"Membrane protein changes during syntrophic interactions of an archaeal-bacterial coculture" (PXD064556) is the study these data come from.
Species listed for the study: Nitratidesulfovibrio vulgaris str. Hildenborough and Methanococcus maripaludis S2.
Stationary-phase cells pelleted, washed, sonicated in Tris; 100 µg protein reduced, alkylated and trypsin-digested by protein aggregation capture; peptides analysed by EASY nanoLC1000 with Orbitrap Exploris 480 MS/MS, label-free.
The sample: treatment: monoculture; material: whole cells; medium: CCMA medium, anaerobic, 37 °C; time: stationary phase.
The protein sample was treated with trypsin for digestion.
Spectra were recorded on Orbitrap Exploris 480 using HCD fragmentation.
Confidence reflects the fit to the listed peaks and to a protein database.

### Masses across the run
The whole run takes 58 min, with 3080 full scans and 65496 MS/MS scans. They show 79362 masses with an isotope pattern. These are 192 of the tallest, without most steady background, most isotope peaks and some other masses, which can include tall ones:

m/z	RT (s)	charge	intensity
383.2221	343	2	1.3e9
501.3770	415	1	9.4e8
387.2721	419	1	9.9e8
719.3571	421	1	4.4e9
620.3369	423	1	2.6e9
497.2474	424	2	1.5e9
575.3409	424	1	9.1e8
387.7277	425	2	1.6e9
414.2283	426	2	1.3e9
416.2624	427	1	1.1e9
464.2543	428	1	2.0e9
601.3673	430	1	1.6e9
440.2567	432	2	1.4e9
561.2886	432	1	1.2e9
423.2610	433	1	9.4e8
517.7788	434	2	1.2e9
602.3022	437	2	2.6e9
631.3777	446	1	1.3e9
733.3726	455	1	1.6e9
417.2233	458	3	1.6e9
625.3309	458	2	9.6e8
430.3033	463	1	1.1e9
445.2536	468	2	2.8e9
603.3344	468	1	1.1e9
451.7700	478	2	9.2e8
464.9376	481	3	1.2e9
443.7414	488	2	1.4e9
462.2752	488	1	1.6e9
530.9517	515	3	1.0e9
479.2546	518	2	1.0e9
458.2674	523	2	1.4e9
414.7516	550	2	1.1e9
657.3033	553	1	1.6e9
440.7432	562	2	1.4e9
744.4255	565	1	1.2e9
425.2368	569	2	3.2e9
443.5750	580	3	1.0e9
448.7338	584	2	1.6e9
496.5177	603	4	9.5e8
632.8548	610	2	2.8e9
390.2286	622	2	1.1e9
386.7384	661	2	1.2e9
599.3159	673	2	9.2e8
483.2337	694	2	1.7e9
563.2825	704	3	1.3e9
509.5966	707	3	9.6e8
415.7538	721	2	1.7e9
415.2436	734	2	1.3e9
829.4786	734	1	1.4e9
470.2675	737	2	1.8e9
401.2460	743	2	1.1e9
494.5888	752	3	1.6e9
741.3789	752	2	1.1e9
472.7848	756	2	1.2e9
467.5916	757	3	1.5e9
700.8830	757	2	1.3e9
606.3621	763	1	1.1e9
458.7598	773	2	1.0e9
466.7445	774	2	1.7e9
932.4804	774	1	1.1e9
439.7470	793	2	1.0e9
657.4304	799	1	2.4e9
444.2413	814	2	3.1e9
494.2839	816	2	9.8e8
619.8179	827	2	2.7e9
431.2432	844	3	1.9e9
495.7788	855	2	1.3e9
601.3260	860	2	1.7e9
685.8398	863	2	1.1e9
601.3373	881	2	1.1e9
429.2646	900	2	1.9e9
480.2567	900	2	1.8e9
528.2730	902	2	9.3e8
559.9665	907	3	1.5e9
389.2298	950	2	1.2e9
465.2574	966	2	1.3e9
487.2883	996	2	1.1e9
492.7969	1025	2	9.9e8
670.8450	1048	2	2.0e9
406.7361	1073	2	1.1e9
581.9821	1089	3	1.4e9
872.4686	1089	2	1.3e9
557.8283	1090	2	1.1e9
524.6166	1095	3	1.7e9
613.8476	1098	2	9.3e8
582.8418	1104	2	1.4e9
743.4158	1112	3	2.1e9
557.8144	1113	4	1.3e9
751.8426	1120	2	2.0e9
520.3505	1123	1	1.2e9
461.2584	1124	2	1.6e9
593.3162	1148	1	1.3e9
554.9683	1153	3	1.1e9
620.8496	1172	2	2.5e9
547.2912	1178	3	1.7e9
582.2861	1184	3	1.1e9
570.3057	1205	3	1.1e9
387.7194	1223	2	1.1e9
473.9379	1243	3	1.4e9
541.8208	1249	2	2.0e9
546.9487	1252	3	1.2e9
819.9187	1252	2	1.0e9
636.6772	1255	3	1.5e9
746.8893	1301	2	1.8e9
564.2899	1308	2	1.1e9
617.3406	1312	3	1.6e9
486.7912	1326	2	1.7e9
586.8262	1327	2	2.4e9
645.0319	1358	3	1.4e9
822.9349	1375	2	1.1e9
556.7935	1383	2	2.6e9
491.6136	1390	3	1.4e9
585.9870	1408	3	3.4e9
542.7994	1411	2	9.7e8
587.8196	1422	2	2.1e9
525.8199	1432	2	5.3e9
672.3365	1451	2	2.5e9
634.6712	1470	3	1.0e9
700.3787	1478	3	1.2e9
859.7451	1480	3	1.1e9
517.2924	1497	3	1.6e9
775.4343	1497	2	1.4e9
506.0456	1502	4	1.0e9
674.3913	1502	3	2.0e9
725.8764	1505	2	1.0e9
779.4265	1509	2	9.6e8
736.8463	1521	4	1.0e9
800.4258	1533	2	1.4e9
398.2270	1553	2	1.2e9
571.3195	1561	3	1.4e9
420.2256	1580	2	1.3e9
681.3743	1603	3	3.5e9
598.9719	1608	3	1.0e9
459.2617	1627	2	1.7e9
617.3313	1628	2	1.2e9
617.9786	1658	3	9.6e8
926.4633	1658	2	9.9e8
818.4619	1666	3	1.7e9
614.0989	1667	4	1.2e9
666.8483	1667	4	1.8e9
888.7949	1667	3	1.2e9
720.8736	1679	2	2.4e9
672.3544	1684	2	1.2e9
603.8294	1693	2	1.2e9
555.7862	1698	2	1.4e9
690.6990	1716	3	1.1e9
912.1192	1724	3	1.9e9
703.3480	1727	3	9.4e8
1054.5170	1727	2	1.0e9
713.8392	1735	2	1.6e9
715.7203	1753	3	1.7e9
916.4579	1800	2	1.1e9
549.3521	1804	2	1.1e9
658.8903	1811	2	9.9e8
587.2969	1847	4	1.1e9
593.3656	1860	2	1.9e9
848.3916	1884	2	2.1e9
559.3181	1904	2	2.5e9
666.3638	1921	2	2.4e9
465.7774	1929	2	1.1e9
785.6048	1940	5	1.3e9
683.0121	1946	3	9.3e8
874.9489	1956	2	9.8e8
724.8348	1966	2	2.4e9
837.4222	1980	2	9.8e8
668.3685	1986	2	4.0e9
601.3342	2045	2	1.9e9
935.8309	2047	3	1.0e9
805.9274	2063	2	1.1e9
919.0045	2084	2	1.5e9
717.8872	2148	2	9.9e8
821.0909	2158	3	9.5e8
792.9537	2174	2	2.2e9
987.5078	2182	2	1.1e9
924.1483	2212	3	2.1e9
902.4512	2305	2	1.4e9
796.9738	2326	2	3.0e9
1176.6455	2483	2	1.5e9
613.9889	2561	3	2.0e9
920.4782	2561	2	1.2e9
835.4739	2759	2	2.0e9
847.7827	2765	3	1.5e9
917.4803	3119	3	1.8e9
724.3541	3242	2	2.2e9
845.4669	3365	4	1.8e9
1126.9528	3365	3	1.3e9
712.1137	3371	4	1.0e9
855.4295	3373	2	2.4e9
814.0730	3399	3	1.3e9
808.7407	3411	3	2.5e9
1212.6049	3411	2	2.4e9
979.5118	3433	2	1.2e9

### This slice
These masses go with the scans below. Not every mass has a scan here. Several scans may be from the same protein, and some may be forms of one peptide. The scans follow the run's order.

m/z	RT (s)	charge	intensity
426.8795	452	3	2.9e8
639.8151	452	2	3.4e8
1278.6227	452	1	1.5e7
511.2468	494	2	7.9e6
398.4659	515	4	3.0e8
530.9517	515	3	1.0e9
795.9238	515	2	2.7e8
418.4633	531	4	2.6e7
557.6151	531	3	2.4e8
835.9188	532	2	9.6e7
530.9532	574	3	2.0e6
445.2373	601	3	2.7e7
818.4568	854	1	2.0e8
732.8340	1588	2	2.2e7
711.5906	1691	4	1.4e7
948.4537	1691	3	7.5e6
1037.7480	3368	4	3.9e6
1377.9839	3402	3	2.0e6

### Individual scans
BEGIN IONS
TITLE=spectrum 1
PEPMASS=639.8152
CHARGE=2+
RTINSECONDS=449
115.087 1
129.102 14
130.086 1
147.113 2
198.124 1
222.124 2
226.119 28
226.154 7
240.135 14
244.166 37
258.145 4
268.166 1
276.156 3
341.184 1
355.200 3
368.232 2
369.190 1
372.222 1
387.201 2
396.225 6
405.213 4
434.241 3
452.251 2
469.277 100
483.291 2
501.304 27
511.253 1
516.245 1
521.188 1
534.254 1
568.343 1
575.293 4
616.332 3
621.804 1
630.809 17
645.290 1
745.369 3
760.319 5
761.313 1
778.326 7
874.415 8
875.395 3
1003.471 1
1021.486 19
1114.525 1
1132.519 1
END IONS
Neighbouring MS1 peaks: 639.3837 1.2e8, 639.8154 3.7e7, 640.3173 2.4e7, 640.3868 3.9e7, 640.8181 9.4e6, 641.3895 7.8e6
First choice: EKFEEDPKEK
Probability correct: 99%
Could also be: none
From: Methyl-coenzyme M reductase subunit alpha (mcrA, Q6LWZ5)
Assignments: 501.304 [y4] | 1021.486 [y8] | 630.809 [parent-H2O 2+] | 240.135 [b2-H2O] | 129.102 [y1-H2O] | 874.415 [y7] | 778.326 [b6] | 760.319 [b6-H2O] | 405.213 [b3] | 258.145 [b2] | 575.293 [y9 2+] | 745.369 [y6] | 355.200 [int PKE] | 276.156 [y2] | 616.332 [y5] | 147.113 [y1] | 387.201 [b3-H2O] | 483.291 [y4-H2O] | 1003.471 [b8] | 521.188 [int FEED] | 130.086 [y1-NH3] | 516.245 [b4-H2O] | 645.290 [b5-H2O] | 534.254 [b4] | 341.184 [int DPK] | 1132.519 [b9]

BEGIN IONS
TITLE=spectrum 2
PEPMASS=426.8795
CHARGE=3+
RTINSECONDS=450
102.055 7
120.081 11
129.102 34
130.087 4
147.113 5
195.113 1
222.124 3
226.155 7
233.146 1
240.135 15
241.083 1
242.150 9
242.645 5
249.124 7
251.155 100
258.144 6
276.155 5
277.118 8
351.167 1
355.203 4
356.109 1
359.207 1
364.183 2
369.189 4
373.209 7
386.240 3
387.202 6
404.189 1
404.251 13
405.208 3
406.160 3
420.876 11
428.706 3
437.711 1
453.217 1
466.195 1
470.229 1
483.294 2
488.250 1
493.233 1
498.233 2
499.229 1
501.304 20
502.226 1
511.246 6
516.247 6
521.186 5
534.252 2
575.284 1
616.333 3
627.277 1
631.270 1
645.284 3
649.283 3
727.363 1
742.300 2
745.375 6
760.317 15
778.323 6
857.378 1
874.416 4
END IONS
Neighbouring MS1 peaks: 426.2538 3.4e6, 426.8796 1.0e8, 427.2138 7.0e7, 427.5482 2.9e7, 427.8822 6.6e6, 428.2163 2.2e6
The same neutral mass as scan 1, in a different charge state and at about the same time. Shared peaks include that scan's b4, b6, y1, y2, y4, y5, y6 and y7.
First choice: EKFEEDPKEK
Probability correct: 99%
Could also be: none
From: Methyl-coenzyme M reductase subunit alpha (mcrA, Q6LWZ5)
Assignments: 251.155 [y4 2+] | 129.102 [y1-H2O] | 501.304 [y4] | 240.135 [b2-H2O] | 760.317 [b6-H2O] | 404.251 [y3] | 120.081 [imm. F] | 420.876 [parent-H2O 3+] | 242.150 [y4-H2O 2+] | 277.118 [int FE] | 249.124 [int FE-CO] | 226.155 [int PK] | 102.055 [a1] | 745.375 [y6] | 778.323 [b6] | 516.247 [b4-H2O] | 511.246 [y8 2+] | 258.144 [b2] | 387.202 [b3-H2O] | 276.155 [y2] | 521.186 [int FEED] | 242.645 [y4-NH3 2+] | 147.113 [y1] | 874.416 [y7] | 130.087 [y1-NH3] | 428.706 [y7-H2O 2+] | 405.208 [b3] | 616.333 [y5] | 386.240 [y3-H2O] | 645.284 [b5-H2O] | 406.160 [int FEE] | 364.183 [y6-H2O 2+] | 534.252 [b4] | 483.294 [y4-H2O] | 727.363 [y6-H2O] | 437.711 [y7 2+] | 493.233 [b8-H2O 2+] | 857.378 [b7-H2O]

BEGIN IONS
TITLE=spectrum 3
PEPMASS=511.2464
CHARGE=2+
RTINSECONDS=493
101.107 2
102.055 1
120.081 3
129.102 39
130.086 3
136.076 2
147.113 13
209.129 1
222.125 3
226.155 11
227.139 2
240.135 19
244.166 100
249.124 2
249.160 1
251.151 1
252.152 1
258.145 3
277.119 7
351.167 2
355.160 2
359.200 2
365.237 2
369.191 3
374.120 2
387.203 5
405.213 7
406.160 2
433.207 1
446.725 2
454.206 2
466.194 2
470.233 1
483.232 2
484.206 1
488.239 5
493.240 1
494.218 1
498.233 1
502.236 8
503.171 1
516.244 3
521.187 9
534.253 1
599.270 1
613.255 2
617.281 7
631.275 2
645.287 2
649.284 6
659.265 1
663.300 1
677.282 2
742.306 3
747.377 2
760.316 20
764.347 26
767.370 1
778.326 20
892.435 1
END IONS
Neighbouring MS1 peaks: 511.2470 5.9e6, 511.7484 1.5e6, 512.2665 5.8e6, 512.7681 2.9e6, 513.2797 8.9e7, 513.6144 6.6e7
Relative to scan 1, this peptide measures about 257.14 Da lighter. The peaks in common include scan 1's b2, b3, b4, b6 and y1. Moved by the same mass, divided by the ion's charge: that scan's y4 to 244.166 (y2 here), y6 to 488.239 (y4 here), y7 to 617.281 (y5 here), y8 to 764.347 (y6 here), y9 2+ to 446.725 (y7 2+ here).
First choice: EKFEEDPK
Probability correct: 99%
Could also be: none
From: Methyl-coenzyme M reductase subunit alpha (mcrA, Q6LWZ5)
Assignments: 244.166 [y2] | 129.102 [y1-H2O] | 764.347 [y6] | 778.326 [b6] | 760.316 [b6-H2O] | 240.135 [b2-H2O] | 147.113 [y1] | 226.155 [y2-H2O] | 521.187 [int FEED] | 502.236 [parent-H2O 2+] | 277.119 [int FE] | 405.213 [b3] | 617.281 [y5] | 387.203 [b3-H2O] | 488.239 [y4] | 516.244 [b4-H2O] | 130.086 [y1-NH3] | 258.145 [b2] | 120.081 [imm. F] | 249.124 [int FE-CO] | 446.725 [y7 2+] | 101.107 [imm. K] | 406.160 [int FEE] | 645.287 [b5-H2O] | 374.120 [int EED] | 227.139 [y2-NH3] | 534.253 [b4] | 599.270 [y5-H2O] | 102.055 [a1] | 663.300 [b5] | 892.435 [y7]

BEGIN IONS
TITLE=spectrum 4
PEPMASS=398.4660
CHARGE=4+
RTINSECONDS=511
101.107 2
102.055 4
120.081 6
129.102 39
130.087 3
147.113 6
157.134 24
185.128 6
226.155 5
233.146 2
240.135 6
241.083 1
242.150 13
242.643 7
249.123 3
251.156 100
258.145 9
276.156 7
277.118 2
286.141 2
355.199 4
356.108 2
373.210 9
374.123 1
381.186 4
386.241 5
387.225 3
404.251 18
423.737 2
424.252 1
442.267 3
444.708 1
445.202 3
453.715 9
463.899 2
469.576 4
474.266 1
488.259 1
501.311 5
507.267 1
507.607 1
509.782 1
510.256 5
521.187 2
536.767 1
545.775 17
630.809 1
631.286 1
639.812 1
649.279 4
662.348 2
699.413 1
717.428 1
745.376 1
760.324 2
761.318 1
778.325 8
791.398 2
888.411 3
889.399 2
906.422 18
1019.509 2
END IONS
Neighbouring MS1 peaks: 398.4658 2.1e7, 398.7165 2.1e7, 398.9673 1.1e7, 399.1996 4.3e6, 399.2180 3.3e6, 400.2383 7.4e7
Compared with scan 2, the neutral mass is about 312.22 Da heavier. Recurring here: that scan's y1, y2, y3, y4 2+ and y6. Moved by the same mass: that scan's b3 to 717.428 (b6 here).
First choice: ALKEKFEEDPKEK
Probability correct: 99%
Could also be: none
From: Methyl-coenzyme M reductase subunit alpha (mcrA, Q6LWZ5)
Assignments: 251.156 [y4 2+] | 129.102 [y1-H2O] | 157.134 [a2] | 404.251 [y3] | 545.775 [b9 2+] | 242.150 [y4-H2O 2+] | 258.145 [y2-H2O] | 276.156 [y2] | 242.643 [y4-NH3 2+] | 120.081 [imm. F] | 147.113 [y1] | 185.128 [b2] | 226.155 [int PK] | 386.241 [y3-H2O] | 102.055 [imm. E] | 355.199 [int PKE] | 469.576 [y11 3+] | 130.087 [y1-NH3] | 387.225 [y3-NH3] | 442.267 [b4] | 249.123 [int FE-CO] | 277.118 [int FE] | 521.187 [int FEED] | 101.107 [imm. K] | 423.737 [b7 2+] | 639.812 [y10 2+] | 536.767 [b9-H2O 2+] | 424.252 [b4-H2O] | 699.413 [b6-H2O] | 717.428 [b6] | 745.376 [y6] | 488.259 [b8 2+] | 507.267 [y12 3+] | 630.809 [y10-H2O 2+]

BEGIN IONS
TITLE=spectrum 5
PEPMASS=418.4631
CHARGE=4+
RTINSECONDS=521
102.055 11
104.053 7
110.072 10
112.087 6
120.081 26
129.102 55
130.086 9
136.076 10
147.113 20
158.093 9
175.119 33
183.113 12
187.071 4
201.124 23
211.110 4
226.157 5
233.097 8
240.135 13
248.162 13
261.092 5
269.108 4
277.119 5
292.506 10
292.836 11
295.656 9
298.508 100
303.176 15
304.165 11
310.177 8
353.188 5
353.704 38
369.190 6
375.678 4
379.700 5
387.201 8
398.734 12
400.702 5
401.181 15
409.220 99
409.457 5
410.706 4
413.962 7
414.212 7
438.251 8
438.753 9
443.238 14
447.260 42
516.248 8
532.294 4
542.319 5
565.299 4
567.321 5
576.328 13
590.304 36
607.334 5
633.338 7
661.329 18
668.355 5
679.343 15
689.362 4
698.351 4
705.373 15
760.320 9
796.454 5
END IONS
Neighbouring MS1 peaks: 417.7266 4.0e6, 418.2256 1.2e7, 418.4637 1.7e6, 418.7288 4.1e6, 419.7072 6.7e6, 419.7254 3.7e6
Against scan 2, this peptide measures about 392.21 Da heavier. Recurring here: scan 2's y1. Moved by the same mass, divided by the ion's charge: scan 2's y2 to 668.355 (y5 here), y3 to 796.454 (y6 here), y4 2+ to 447.260 (y7 2+ here).
First choice: EKFEEDPKEKYTK
Probability correct: 90%
Could also be: none
From: Methyl-coenzyme M reductase subunit alpha (mcrA, Q6LWZ5)
Assignments: 298.508 [y7 3+] | 129.102 [y1-H2O] | 447.260 [y7 2+] | 120.081 [imm. F] | 147.113 [y1] | 248.162 [y2] | 240.135 [b2-H2O] | 398.734 [y6 2+] | 102.055 [a1] | 136.076 [imm. Y] | 438.753 [y7-NH3 2+] | 130.086 [y1-NH3] | 760.320 [b6-H2O] | 438.251 [y7-H2O 2+] | 387.201 [b3-H2O] | 516.248 [b4-H2O] | 414.212 [parent-NH3 4+] | 413.962 [parent-H2O 4+] | 668.355 [y5] | 796.454 [y6] | 698.351 [y11-H2O 2+]

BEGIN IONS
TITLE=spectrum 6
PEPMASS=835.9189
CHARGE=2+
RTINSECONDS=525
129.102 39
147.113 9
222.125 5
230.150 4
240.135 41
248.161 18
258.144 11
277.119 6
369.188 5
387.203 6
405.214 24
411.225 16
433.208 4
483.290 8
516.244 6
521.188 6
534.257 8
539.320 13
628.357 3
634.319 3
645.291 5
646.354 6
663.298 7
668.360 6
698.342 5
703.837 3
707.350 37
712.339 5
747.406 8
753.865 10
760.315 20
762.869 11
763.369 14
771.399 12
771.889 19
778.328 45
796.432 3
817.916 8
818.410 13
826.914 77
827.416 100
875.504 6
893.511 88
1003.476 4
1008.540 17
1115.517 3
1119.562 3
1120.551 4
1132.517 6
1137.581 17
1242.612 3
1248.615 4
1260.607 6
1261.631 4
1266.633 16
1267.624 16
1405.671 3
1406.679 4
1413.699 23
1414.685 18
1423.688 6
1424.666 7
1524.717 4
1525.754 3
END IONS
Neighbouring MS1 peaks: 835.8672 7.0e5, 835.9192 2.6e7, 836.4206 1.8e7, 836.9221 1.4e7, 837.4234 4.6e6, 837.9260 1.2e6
The same neutral mass as scan 5, in a different charge state and at about the same time. Recurring here: that scan's y1, y2 and y5.
First choice: EKFEEDPKEKYTK
Probability correct: 99%
Could also be: none
From: Methyl-coenzyme M reductase subunit alpha (mcrA, Q6LWZ5)
Assignments: 827.416 [parent-NH3 2+] | 893.511 [y7] | 826.914 [parent-H2O 2+] | 778.328 [b6] | 240.135 [b2-H2O] | 129.102 [y1-H2O] | 707.350 [y11 2+] | 405.214 [b3] | 1413.699 [y11] | 760.315 [b6-H2O] | 248.161 [y2] | 1137.581 [y9] | 1008.540 [y8] | 411.225 [y3] | 1266.633 [y10] | 763.369 [b12 2+ 13C] | 539.320 [y4] | 771.399 [y12 2+] | 258.144 [b2] | 762.869 [b12 2+] | 753.865 [b12-H2O 2+] | 147.113 [y1] | 483.290 [int PKEK] | 534.257 [b4] | 747.406 [int PKEKYT] | 663.298 [b5] | 516.244 [b4-H2O] | 387.203 [b3-H2O] | 1132.517 [b9] | 521.188 [int FEED] | 1260.607 [b10] | 875.504 [y7-H2O] | 1423.688 [b11] | 668.360 [y5] | 277.119 [int FE] | 646.354 [int PKEKY] | 645.291 [b5-H2O] | 698.342 [y11-H2O 2+] | 712.339 [b11 2+] | 1406.679 [b11-H2O 13C] | 1248.615 [y10-H2O] | 1003.476 [b8] | 230.150 [a2] | 1524.717 [b12] | 1120.551 [y9-NH3] | 703.837 [b11-NH3 2+] | 1119.562 [y9-H2O] | 1242.612 [b10-H2O] | 1405.671 [b11-H2O]

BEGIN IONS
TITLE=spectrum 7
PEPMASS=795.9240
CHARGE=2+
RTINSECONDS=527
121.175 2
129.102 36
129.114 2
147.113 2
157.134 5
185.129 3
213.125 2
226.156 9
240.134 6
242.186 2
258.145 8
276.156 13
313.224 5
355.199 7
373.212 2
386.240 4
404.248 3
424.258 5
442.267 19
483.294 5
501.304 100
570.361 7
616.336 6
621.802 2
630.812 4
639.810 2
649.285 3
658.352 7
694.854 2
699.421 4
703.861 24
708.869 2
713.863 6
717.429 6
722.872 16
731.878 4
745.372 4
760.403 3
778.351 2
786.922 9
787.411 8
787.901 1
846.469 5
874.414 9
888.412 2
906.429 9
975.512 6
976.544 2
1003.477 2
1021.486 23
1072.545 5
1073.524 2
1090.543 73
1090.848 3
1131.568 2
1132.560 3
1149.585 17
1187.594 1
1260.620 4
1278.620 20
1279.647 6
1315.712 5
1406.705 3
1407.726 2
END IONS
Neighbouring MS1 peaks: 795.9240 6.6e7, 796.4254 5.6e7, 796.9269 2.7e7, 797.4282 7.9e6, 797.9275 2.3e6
The same neutral mass as scan 4, in a different charge state and at about the same time. Recurring here: scan 4's b2, b4, b6, y1, y2, y3, y6 and y10 2+.
First choice: ALKEKFEEDPKEK
Probability correct: 99%
Could also be: none
From: Methyl-coenzyme M reductase subunit alpha (mcrA, Q6LWZ5)
Assignments: 501.304 [y4] | 1090.543 [b9] | 129.102 [y1-H2O] | 703.861 [y11 2+] | 1021.486 [y8] | 1278.620 [y10] | 442.267 [b4] | 1149.585 [y9] | 722.872 [b12 2+] | 276.156 [y2] | 874.414 [y7] | 786.922 [parent-H2O 2+] | 226.156 [int PK] | 258.145 [y2-H2O] | 787.411 [parent-NH3 2+] | 570.361 [b5] | 355.199 [int PKE] | 658.352 [b11 2+] | 713.863 [b12-H2O 2+] | 616.336 [y5] | 975.512 [b8] | 717.429 [b6] | 313.224 [b3] | 483.294 [y4-H2O] | 1072.545 [b9-H2O] | 424.258 [b4-H2O] | 846.469 [b7] | 157.134 [a2] | 1260.620 [y10-H2O] | 745.372 [y6] | 699.421 [b6-H2O] | 386.240 [y3-H2O] | 630.812 [y10-H2O 2+] | 760.403 [y12 2+] | 1406.705 [y11] | 404.248 [y3] | 185.129 [b2] | 1132.560 [y9-NH3] | 639.810 [y10 2+] | 1003.477 [y8-H2O] | 694.854 [y11-H2O 2+] | 242.186 [int LK] | 1131.568 [y9-H2O] | 1073.524 [b9-NH3] | 147.113 [y1] | 1187.594 [b10]

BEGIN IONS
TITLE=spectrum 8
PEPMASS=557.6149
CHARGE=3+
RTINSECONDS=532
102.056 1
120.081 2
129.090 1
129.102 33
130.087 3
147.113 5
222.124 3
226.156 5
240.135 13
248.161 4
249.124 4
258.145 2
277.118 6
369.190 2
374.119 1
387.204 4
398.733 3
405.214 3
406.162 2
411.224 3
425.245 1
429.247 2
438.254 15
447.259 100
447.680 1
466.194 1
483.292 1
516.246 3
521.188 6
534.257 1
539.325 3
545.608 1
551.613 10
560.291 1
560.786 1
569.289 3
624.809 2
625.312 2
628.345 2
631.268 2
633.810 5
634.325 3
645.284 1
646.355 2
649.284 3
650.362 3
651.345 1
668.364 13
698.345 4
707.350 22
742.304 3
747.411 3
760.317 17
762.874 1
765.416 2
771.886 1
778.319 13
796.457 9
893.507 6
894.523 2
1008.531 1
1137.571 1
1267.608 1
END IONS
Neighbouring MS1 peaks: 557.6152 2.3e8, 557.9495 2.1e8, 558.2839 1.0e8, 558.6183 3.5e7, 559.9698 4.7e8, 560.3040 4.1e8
Same neutral mass as scan 6, in a different charge state and at about the same time. Shared peaks include scan 6's y2, y3, y4, y5, y7, y8, y9 and y11 2+.
First choice: EKFEEDPKEKYTK
Probability correct: 99%
Could also be: none
From: Methyl-coenzyme M reductase subunit alpha (mcrA, Q6LWZ5)
Assignments: 447.259 [y7 2+] | 129.102 [y1-H2O] | 707.350 [y11 2+] | 760.317 [b6-H2O] | 438.254 [y7-H2O 2+] | 668.364 [y5] | 778.319 [b6] | 240.135 [b2-H2O] | 551.613 [parent-H2O 3+] | 796.457 [y6] | 893.507 [y7] | 277.118 [int FE] | 521.188 [int FEED] | 633.810 [y10 2+] | 147.113 [y1] | 226.156 [int PK] | 698.345 [y11-H2O 2+] | 248.161 [y2] | 387.204 [b3-H2O] | 249.124 [int FE-CO] | 398.733 [y6 2+] | 569.289 [y9 2+] | 539.325 [y4] | 516.246 [b4-H2O] | 130.087 [y1-NH3] | 411.224 [y3] | 405.214 [b3] | 120.081 [imm. F] | 625.312 [y10-H2O 2+ 13C] | 406.162 [int FEE] | 624.809 [y10-H2O 2+] | 646.355 [int PKEKY] | 258.145 [b2] | 483.292 [int PKEK] | 534.257 [b4] | 560.291 [y9-H2O 2+] | 560.786 [y9-NH3 2+] | 645.284 [b5-H2O] | 374.119 [int EED] | 1137.571 [y9] | 102.056 [a1] | 1008.531 [y8] | 762.874 [b12 2+]

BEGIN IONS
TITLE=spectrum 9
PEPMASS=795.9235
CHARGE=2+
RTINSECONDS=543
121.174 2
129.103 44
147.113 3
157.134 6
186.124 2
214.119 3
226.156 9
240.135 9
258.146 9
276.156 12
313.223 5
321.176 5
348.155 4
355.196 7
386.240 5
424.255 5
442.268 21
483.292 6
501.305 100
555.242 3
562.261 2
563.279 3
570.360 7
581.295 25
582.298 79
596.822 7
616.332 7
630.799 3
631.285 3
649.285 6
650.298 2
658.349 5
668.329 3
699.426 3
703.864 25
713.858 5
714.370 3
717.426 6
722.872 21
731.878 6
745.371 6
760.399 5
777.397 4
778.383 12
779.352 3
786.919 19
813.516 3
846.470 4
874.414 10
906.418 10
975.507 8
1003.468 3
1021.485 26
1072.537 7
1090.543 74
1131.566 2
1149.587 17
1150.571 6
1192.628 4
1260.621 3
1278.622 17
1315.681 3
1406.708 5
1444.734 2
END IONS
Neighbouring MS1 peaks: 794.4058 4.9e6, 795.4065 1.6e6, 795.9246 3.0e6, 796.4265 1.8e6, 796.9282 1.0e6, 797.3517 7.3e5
The same precursor as scan 7 and at about the same time. Shared peaks include scan 7's y6, y7, y8, y9, y10, y11, y11 2+ and y12 2+.
First choice: ALKEKFEEDPKEK
Probability correct: 99%
Could also be: none
From: Methyl-coenzyme M reductase subunit alpha (mcrA, Q6LWZ5)
Assignments: 501.305 [y4] | 1090.543 [b9] | 129.103 [y1-H2O] | 1021.485 [y8] | 703.864 [y11 2+] | 722.872 [b12 2+] | 442.268 [b4] | 786.919 [parent-H2O 2+] | 1278.622 [y10] | 1149.587 [y9] | 276.156 [y2] | 874.414 [y7] | 258.146 [y2-H2O] | 226.156 [int PK] | 975.507 [b8] | 355.196 [int PKE] | 1072.537 [b9-H2O] | 616.332 [y5] | 570.360 [b5] | 483.292 [y4-H2O] | 717.426 [b6] | 157.134 [a2] | 745.371 [y6] | 713.858 [b12-H2O 2+] | 424.255 [b4-H2O] | 658.349 [b11 2+] | 760.399 [y12 2+] | 386.240 [y3-H2O] | 1406.708 [y11] | 313.223 [b3] | 846.470 [b7] | 1003.468 [y8-H2O] | 699.426 [b6-H2O] | 1315.681 [b11] | 147.113 [y1] | 1260.621 [y10-H2O] | 1444.734 [b12] | 1131.566 [y9-H2O]

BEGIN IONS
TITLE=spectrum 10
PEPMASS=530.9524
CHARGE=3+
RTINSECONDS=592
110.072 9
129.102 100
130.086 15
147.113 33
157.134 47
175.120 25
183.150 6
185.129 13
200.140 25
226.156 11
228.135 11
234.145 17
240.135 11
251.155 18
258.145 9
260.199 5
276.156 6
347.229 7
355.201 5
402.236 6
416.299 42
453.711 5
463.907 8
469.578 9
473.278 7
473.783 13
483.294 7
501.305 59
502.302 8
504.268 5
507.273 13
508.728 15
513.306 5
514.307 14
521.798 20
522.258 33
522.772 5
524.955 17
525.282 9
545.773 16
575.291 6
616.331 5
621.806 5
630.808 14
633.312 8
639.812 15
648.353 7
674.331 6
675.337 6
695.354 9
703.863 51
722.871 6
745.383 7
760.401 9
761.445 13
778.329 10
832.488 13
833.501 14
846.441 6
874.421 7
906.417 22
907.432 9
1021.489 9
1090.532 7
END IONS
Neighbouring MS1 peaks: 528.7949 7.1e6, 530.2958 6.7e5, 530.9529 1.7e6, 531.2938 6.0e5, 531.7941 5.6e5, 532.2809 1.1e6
The same neutral mass as scan 4, at another charge. Recurring here: that scan's b9 2+, y1, y2, y4 2+, y6, y10 2+, y11 3+ and y12 3+.
First choice: ALKEKFEEDPKEK
Probability correct: 99%
Could also be: none
From: Methyl-coenzyme M reductase subunit alpha (mcrA, Q6LWZ5)
Assignments: 129.102 [y1-H2O] | 501.305 [y4] | 703.863 [y11 2+] | 157.134 [a2] | 147.113 [y1] | 251.155 [y4 2+] | 524.955 [parent-H2O 3+] | 545.773 [b9 2+] | 130.086 [y1-NH3] | 639.812 [y10 2+] | 630.808 [y10-H2O 2+] | 507.273 [y12 3+] | 185.129 [b2] | 226.156 [int PK] | 258.145 [y2-H2O] | 525.282 [parent-NH3 3+] | 695.354 [y11-NH3 2+] | 469.578 [y11 3+] | 1021.489 [y8] | 760.401 [y12 2+] | 874.421 [y7] | 745.383 [y6] | 483.294 [y4-H2O] | 1090.532 [b9] | 575.291 [y9 2+] | 276.156 [y2] | 722.871 [b12 2+] | 616.331 [y5] | 355.201 [int PKE]

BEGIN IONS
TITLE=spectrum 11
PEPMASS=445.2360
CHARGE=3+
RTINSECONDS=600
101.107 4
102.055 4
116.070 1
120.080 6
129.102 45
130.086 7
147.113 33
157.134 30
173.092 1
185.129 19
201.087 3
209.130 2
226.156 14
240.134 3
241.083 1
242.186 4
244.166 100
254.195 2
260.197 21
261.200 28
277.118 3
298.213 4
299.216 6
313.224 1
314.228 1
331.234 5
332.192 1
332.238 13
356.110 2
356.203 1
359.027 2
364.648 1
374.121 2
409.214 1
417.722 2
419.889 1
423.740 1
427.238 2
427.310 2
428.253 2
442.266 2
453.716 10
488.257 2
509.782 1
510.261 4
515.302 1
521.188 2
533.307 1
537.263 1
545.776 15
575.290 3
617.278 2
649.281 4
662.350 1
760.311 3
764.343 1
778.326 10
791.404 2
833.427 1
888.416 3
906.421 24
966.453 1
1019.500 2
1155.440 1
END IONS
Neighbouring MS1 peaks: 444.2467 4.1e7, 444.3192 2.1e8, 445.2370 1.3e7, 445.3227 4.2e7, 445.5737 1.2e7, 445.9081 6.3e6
Compared with scan 9, this peptide measures about 257.15 Da lighter. Recurring here: scan 9's b3, b4 and y1. Shifted by that mass, divided by the ion's charge: that scan's y4 to 244.166 (y2 here), y7 to 617.278 (y5 here), y8 to 764.343 (y6 here), y11 2+ to 575.290 (y9 2+ here).
First choice: ALKEKFEEDPK
Probability correct: 90%
Could also be: none
From: Methyl-coenzyme M reductase subunit alpha (mcrA, Q6LWZ5)
Assignments: 244.166 [y2] | 129.102 [y1-H2O] | 147.113 [y1] | 157.134 [a2] | 185.129 [b2] | 545.776 [b9 2+] | 226.156 [y2-H2O] | 130.086 [y1-NH3] | 120.080 [imm. F] | 101.107 [imm. K] | 242.186 [int LK] | 102.055 [imm. E] | 277.118 [int FE] | 575.290 [y9 2+] | 521.188 [int FEED] | 442.266 [b4] | 488.257 [b8 2+] | 617.278 [y5] | 374.121 [int EED] | 356.110 [int EED-H2O] | 764.343 [y6] | 537.263 [b9-NH3 2+] | 423.740 [b7 2+] | 533.307 [int KEKF] | 313.224 [b3]

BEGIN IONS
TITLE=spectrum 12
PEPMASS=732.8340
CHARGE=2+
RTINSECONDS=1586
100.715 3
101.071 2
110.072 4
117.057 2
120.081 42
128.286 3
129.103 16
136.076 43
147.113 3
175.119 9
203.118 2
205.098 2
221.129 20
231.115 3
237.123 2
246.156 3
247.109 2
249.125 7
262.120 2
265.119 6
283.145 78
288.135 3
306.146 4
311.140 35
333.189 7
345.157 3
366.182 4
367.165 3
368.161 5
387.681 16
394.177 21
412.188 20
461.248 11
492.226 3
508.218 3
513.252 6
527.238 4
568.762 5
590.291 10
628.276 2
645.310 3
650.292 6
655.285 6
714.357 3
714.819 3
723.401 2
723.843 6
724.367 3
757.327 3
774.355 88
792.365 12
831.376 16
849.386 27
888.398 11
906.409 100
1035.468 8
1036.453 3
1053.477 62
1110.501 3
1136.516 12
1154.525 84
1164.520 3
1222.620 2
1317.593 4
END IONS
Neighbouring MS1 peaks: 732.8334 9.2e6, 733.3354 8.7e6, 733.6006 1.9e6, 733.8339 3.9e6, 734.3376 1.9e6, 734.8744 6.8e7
First choice: FYTYGGWEQSAR
Probability correct: 99%
Could also be: none
From: a variant or close relative of Methyl-coenzyme M reductase subunit alpha (mcrA, Q6LWZ5)
Assignments: 1154.525 [y10] | 283.145 [a2] | 1053.477 [y9] | 136.076 [imm. Y] | 120.081 [imm. F] | 311.140 [b2] | 394.177 [b3-H2O] | 412.188 [b3] | 1136.516 [y10-H2O] | 461.248 [y4] | 590.291 [y5] | 175.119 [y1] | 1035.468 [y9-H2O] | 333.189 [y3] | 265.119 [int YT] | 650.292 [y11-H2O 2+] | 568.762 [y10-H2O 2+] | 527.238 [y9 2+] | 1317.593 [y11] | 246.156 [y2] | 1036.453 [y9-NH3] | 237.123 [int YT-CO] | 247.109 [int YT-H2O] | 101.071 [imm. Q]

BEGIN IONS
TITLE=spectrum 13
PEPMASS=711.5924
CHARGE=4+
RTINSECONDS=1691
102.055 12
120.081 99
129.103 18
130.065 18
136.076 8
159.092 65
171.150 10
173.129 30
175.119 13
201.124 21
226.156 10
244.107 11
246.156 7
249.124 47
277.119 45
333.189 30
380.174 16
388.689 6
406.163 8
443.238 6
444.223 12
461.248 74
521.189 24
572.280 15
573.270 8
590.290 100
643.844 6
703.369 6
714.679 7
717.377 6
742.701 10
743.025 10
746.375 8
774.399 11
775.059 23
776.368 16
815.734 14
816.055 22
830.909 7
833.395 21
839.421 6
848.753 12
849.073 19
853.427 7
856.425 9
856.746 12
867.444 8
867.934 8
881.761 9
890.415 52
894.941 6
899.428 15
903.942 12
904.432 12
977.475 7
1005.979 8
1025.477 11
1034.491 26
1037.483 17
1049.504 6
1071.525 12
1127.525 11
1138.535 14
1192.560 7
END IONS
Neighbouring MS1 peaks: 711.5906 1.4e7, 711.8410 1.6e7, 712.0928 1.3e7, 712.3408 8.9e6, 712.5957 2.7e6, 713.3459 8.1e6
First choice: FEEDPKEKYTKFYTFGGWEQSAR
Probability correct: 99%
Could also be: none
From: Methyl-coenzyme M reductase subunit alpha (mcrA, Q6LWZ5)
Assignments: 590.290 [y5] | 120.081 [imm. F] | 461.248 [y4] | 159.092 [imm. W] | 890.415 [y8] | 249.124 [a2] | 277.119 [b2] | 333.189 [y3] | 1034.491 [b17 2+] | 521.189 [b4] | 775.059 [y19 3+] | 833.395 [y7] | 1037.483 [y9] | 776.368 [y6] | 380.174 [y6-NH3 2+] | 899.428 [y22 3+] | 572.280 [y5-H2O] | 1138.535 [y10] | 175.119 [y1] | 903.942 [b14 2+] | 444.223 [y4-NH3] | 102.055 [imm. E] | 1025.477 [b17-H2O 2+] | 244.107 [int GW] | 1127.525 [b18 2+] | 226.156 [int PK] | 742.701 [y18 3+] | 856.425 [y21 3+] | 136.076 [imm. Y] | 1005.979 [b16 2+] | 406.163 [b3] | 573.270 [y5-NH3] | 977.475 [b15 2+] | 246.156 [y2] | 1049.504 [y17 2+] | 894.941 [b14-H2O 2+] | 388.689 [y6 2+] | 443.238 [y4-H2O]

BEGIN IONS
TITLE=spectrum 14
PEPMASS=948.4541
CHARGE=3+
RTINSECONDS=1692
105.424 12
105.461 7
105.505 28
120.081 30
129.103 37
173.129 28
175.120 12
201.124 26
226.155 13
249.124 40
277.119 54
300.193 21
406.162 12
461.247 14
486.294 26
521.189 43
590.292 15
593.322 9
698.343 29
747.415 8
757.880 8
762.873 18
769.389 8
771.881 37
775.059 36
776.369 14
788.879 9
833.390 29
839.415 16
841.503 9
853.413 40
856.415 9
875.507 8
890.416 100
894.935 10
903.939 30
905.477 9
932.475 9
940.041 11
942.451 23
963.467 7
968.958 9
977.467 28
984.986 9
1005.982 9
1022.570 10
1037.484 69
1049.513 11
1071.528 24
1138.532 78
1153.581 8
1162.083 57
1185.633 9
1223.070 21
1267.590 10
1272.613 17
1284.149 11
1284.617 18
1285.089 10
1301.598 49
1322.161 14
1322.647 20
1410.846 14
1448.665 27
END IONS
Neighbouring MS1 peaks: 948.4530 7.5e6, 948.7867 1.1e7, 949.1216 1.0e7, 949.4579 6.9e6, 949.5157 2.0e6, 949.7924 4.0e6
Same neutral mass as scan 13, in a different charge state and at about the same time. The peaks in common include scan 13's y5, y6, y7, y8, y9, y10, y17 2+ and y21 3+.
First choice: FEEDPKEKYTKFYTFGGWEQSAR
Probability correct: 99%
Could also be: none
From: Methyl-coenzyme M reductase subunit alpha (mcrA, Q6LWZ5)
Assignments: 890.416 [y8] | 1138.532 [y10] | 1037.484 [y9] | 1162.083 [y19 2+] | 277.119 [b2] | 1301.598 [y11] | 521.189 [b4] | 853.413 [b13 2+] | 249.124 [a2] | 771.881 [b12 2+] | 120.081 [imm. F] | 903.939 [b14 2+] | 833.390 [y7] | 698.343 [b11 2+] | 977.467 [b15 2+] | 1448.665 [y12] | 942.451 [parent-H2O 3+] | 762.873 [b12-H2O 2+] | 839.415 [y14 2+] | 590.292 [y5] | 461.247 [y4] | 776.369 [y6] | 226.155 [int PK] | 406.162 [b3] | 175.120 [y1] | 1049.513 [y17 2+] | 1267.590 [b10] | 894.935 [b14-H2O 2+] | 984.986 [y16 2+] | 1005.982 [b16 2+] | 856.415 [y21 3+] | 968.958 [b15-NH3 2+] | 788.879 [y13 2+]

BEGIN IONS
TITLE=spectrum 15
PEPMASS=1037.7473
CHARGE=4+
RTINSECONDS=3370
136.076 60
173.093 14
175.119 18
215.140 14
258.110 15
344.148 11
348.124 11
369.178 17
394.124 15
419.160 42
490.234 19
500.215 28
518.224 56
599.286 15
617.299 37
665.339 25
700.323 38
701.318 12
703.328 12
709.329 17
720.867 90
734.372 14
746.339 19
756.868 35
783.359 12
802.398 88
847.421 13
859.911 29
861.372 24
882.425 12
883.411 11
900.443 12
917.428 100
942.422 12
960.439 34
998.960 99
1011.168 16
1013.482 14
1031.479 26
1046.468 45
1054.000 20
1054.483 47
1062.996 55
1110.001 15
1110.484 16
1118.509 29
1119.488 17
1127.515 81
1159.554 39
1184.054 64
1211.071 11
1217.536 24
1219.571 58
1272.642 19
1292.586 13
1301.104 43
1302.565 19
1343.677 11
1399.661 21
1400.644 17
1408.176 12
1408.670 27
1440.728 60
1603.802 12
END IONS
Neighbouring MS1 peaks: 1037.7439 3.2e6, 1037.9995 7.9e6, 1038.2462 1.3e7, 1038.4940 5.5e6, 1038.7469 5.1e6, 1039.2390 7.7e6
First choice: ATMDVVEDIAGEVTLYALEQYDEYPALLEDHFGGSQR with an M+3 precursor
Probability correct: 90%
Could also be: none
From: a variant or close relative of Methyl-coenzyme M reductase subunit alpha (mcrA, Q6LWZ5)
Assignments: 917.428 [y16 2+] | 998.960 [y17 2+] | 1127.515 [y19 2+] | 1184.054 [y20 2+] | 136.076 [imm. Y] | 1219.571 [y21 2+] | 518.224 [b5] | 1062.996 [y18 2+] | 1054.483 [y18-NH3 2+] | 1301.104 [y22 2+] | 419.160 [b4] | 617.299 [b6] | 859.911 [y15 2+] | 1118.509 [y19-H2O 2+] | 500.215 [b5-H2O] | 1408.670 [y24 2+ 13C] | 665.339 [y12 2+] | 861.372 [b8] | 1399.661 [y24-NH3 2+] | 1054.000 [y18-H2O 2+] | 746.339 [b7] | 490.234 [a5] | 175.119 [y1] | 599.286 [b6-H2O] | 258.110 [int EQ] | 173.093 [b2] | 215.140 [int TL] | 1292.586 [y22-NH3 2+] | 1408.176 [y24 2+] | 1211.071 [y21-NH3 2+] | 344.148 [int VED] | 348.124 [int TMD]

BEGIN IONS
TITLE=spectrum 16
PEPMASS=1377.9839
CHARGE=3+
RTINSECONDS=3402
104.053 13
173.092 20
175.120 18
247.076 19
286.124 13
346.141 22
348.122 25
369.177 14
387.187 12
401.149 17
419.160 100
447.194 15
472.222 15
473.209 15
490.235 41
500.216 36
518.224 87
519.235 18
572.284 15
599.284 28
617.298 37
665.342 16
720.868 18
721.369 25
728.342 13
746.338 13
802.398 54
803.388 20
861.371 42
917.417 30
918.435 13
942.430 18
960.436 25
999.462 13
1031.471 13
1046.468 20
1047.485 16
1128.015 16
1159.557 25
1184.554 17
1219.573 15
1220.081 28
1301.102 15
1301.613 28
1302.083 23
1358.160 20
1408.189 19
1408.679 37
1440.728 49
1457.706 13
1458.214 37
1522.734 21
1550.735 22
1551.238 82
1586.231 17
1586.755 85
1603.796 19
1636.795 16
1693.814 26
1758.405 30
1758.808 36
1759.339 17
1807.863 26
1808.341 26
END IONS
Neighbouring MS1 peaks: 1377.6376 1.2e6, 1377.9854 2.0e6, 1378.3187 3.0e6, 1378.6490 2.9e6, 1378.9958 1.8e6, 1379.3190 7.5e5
First choice: ATMDVVEDVAGEVTLYALEQYNDYPALLEDH[Oxidation]FGGSQR
Probability correct: 55%
Could also be: ATMDVVEDVAGEVTLYALEQYNDYP[Oxidation]ALLEDHFGGSQR, probability 15%
From: a variant or close relative of Methyl-coenzyme M reductase subunit alpha (mcrA, Q6LWZ5), if the peptide is right
Assignments, taking the likeliest candidate: 419.160 [b4] | 518.224 [b5] | 1586.755 [y28 2+] | 1551.238 [y27 2+] | 861.371 [b8] | 490.235 [a5] | 1408.679 [y24 2+] | 1458.214 [y25 2+] | 617.298 [b6] | 500.216 [b5-H2O] | 1301.613 [y22 2+] | 1220.081 [y21 2+] | 599.284 [b6-H2O] | 1693.814 [b16] | 1807.863 [y32 2+] | 348.122 [int TMD] | 960.436 [b9] | 1522.734 [y26 2+] | 173.092 [b2] | 803.388 [y14 2+] | 1358.160 [y23 2+] | 247.076 [int MD] | 175.120 [y1] | 942.430 [b9-H2O] | 1184.554 [y20 2+] | 401.149 [b4-H2O] | 1128.015 [y19 2+] | 447.194 [int TMDV] | 104.053 [imm. M] | 728.342 [b7-H2O] | 1031.471 [b10] | 999.462 [y17 2+] | 286.124 [b3-H2O] | 746.338 [b7] | 387.187 [int GEVT]

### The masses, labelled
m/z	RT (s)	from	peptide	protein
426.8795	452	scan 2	EKFEEDPKEK	mcrA
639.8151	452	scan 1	EKFEEDPKEK	mcrA
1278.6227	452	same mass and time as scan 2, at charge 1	EKFEEDPKEK	mcrA
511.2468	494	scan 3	EKFEEDPK	mcrA
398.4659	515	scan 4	ALKEKFEEDPKEK	mcrA
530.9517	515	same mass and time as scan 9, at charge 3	ALKEKFEEDPKEK	mcrA
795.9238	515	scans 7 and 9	ALKEKFEEDPKEK	mcrA
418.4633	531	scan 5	EKFEEDPKEKYTK	mcrA
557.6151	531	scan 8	EKFEEDPKEKYTK	mcrA
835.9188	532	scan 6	EKFEEDPKEKYTK	mcrA
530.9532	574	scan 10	ALKEKFEEDPKEK	mcrA
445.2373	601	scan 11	ALKEKFEEDPK	mcrA
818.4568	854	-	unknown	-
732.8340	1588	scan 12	FYTYGGWEQSAR	a variant or close relative of mcrA
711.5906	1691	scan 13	FEEDPKEKYTKFYTFGGWEQSAR	mcrA
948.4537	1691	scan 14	FEEDPKEKYTKFYTFGGWEQSAR	mcrA
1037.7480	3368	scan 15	ATMDVVEDIAGEVTLYALEQYDEYPALLEDHFGGSQR with an M+3 precursor	a variant or close relative of mcrA
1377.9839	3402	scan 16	ATMDVVEDVAGEVTLYALEQYNDYPALLEDH[Oxidation]FGGSQR (uncertain)	a variant or close relative of mcrA, if the peptide is right

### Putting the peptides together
- Scans 1, 2, 3, 4, 5, 6, 7, 8, 9, 10, 11, 12, 13, 14 and 15: 8 peptides of Methyl-coenzyme M reductase subunit alpha (mcrA, Q6LWZ5) or of its close relatives. Scan 16 may belong here too.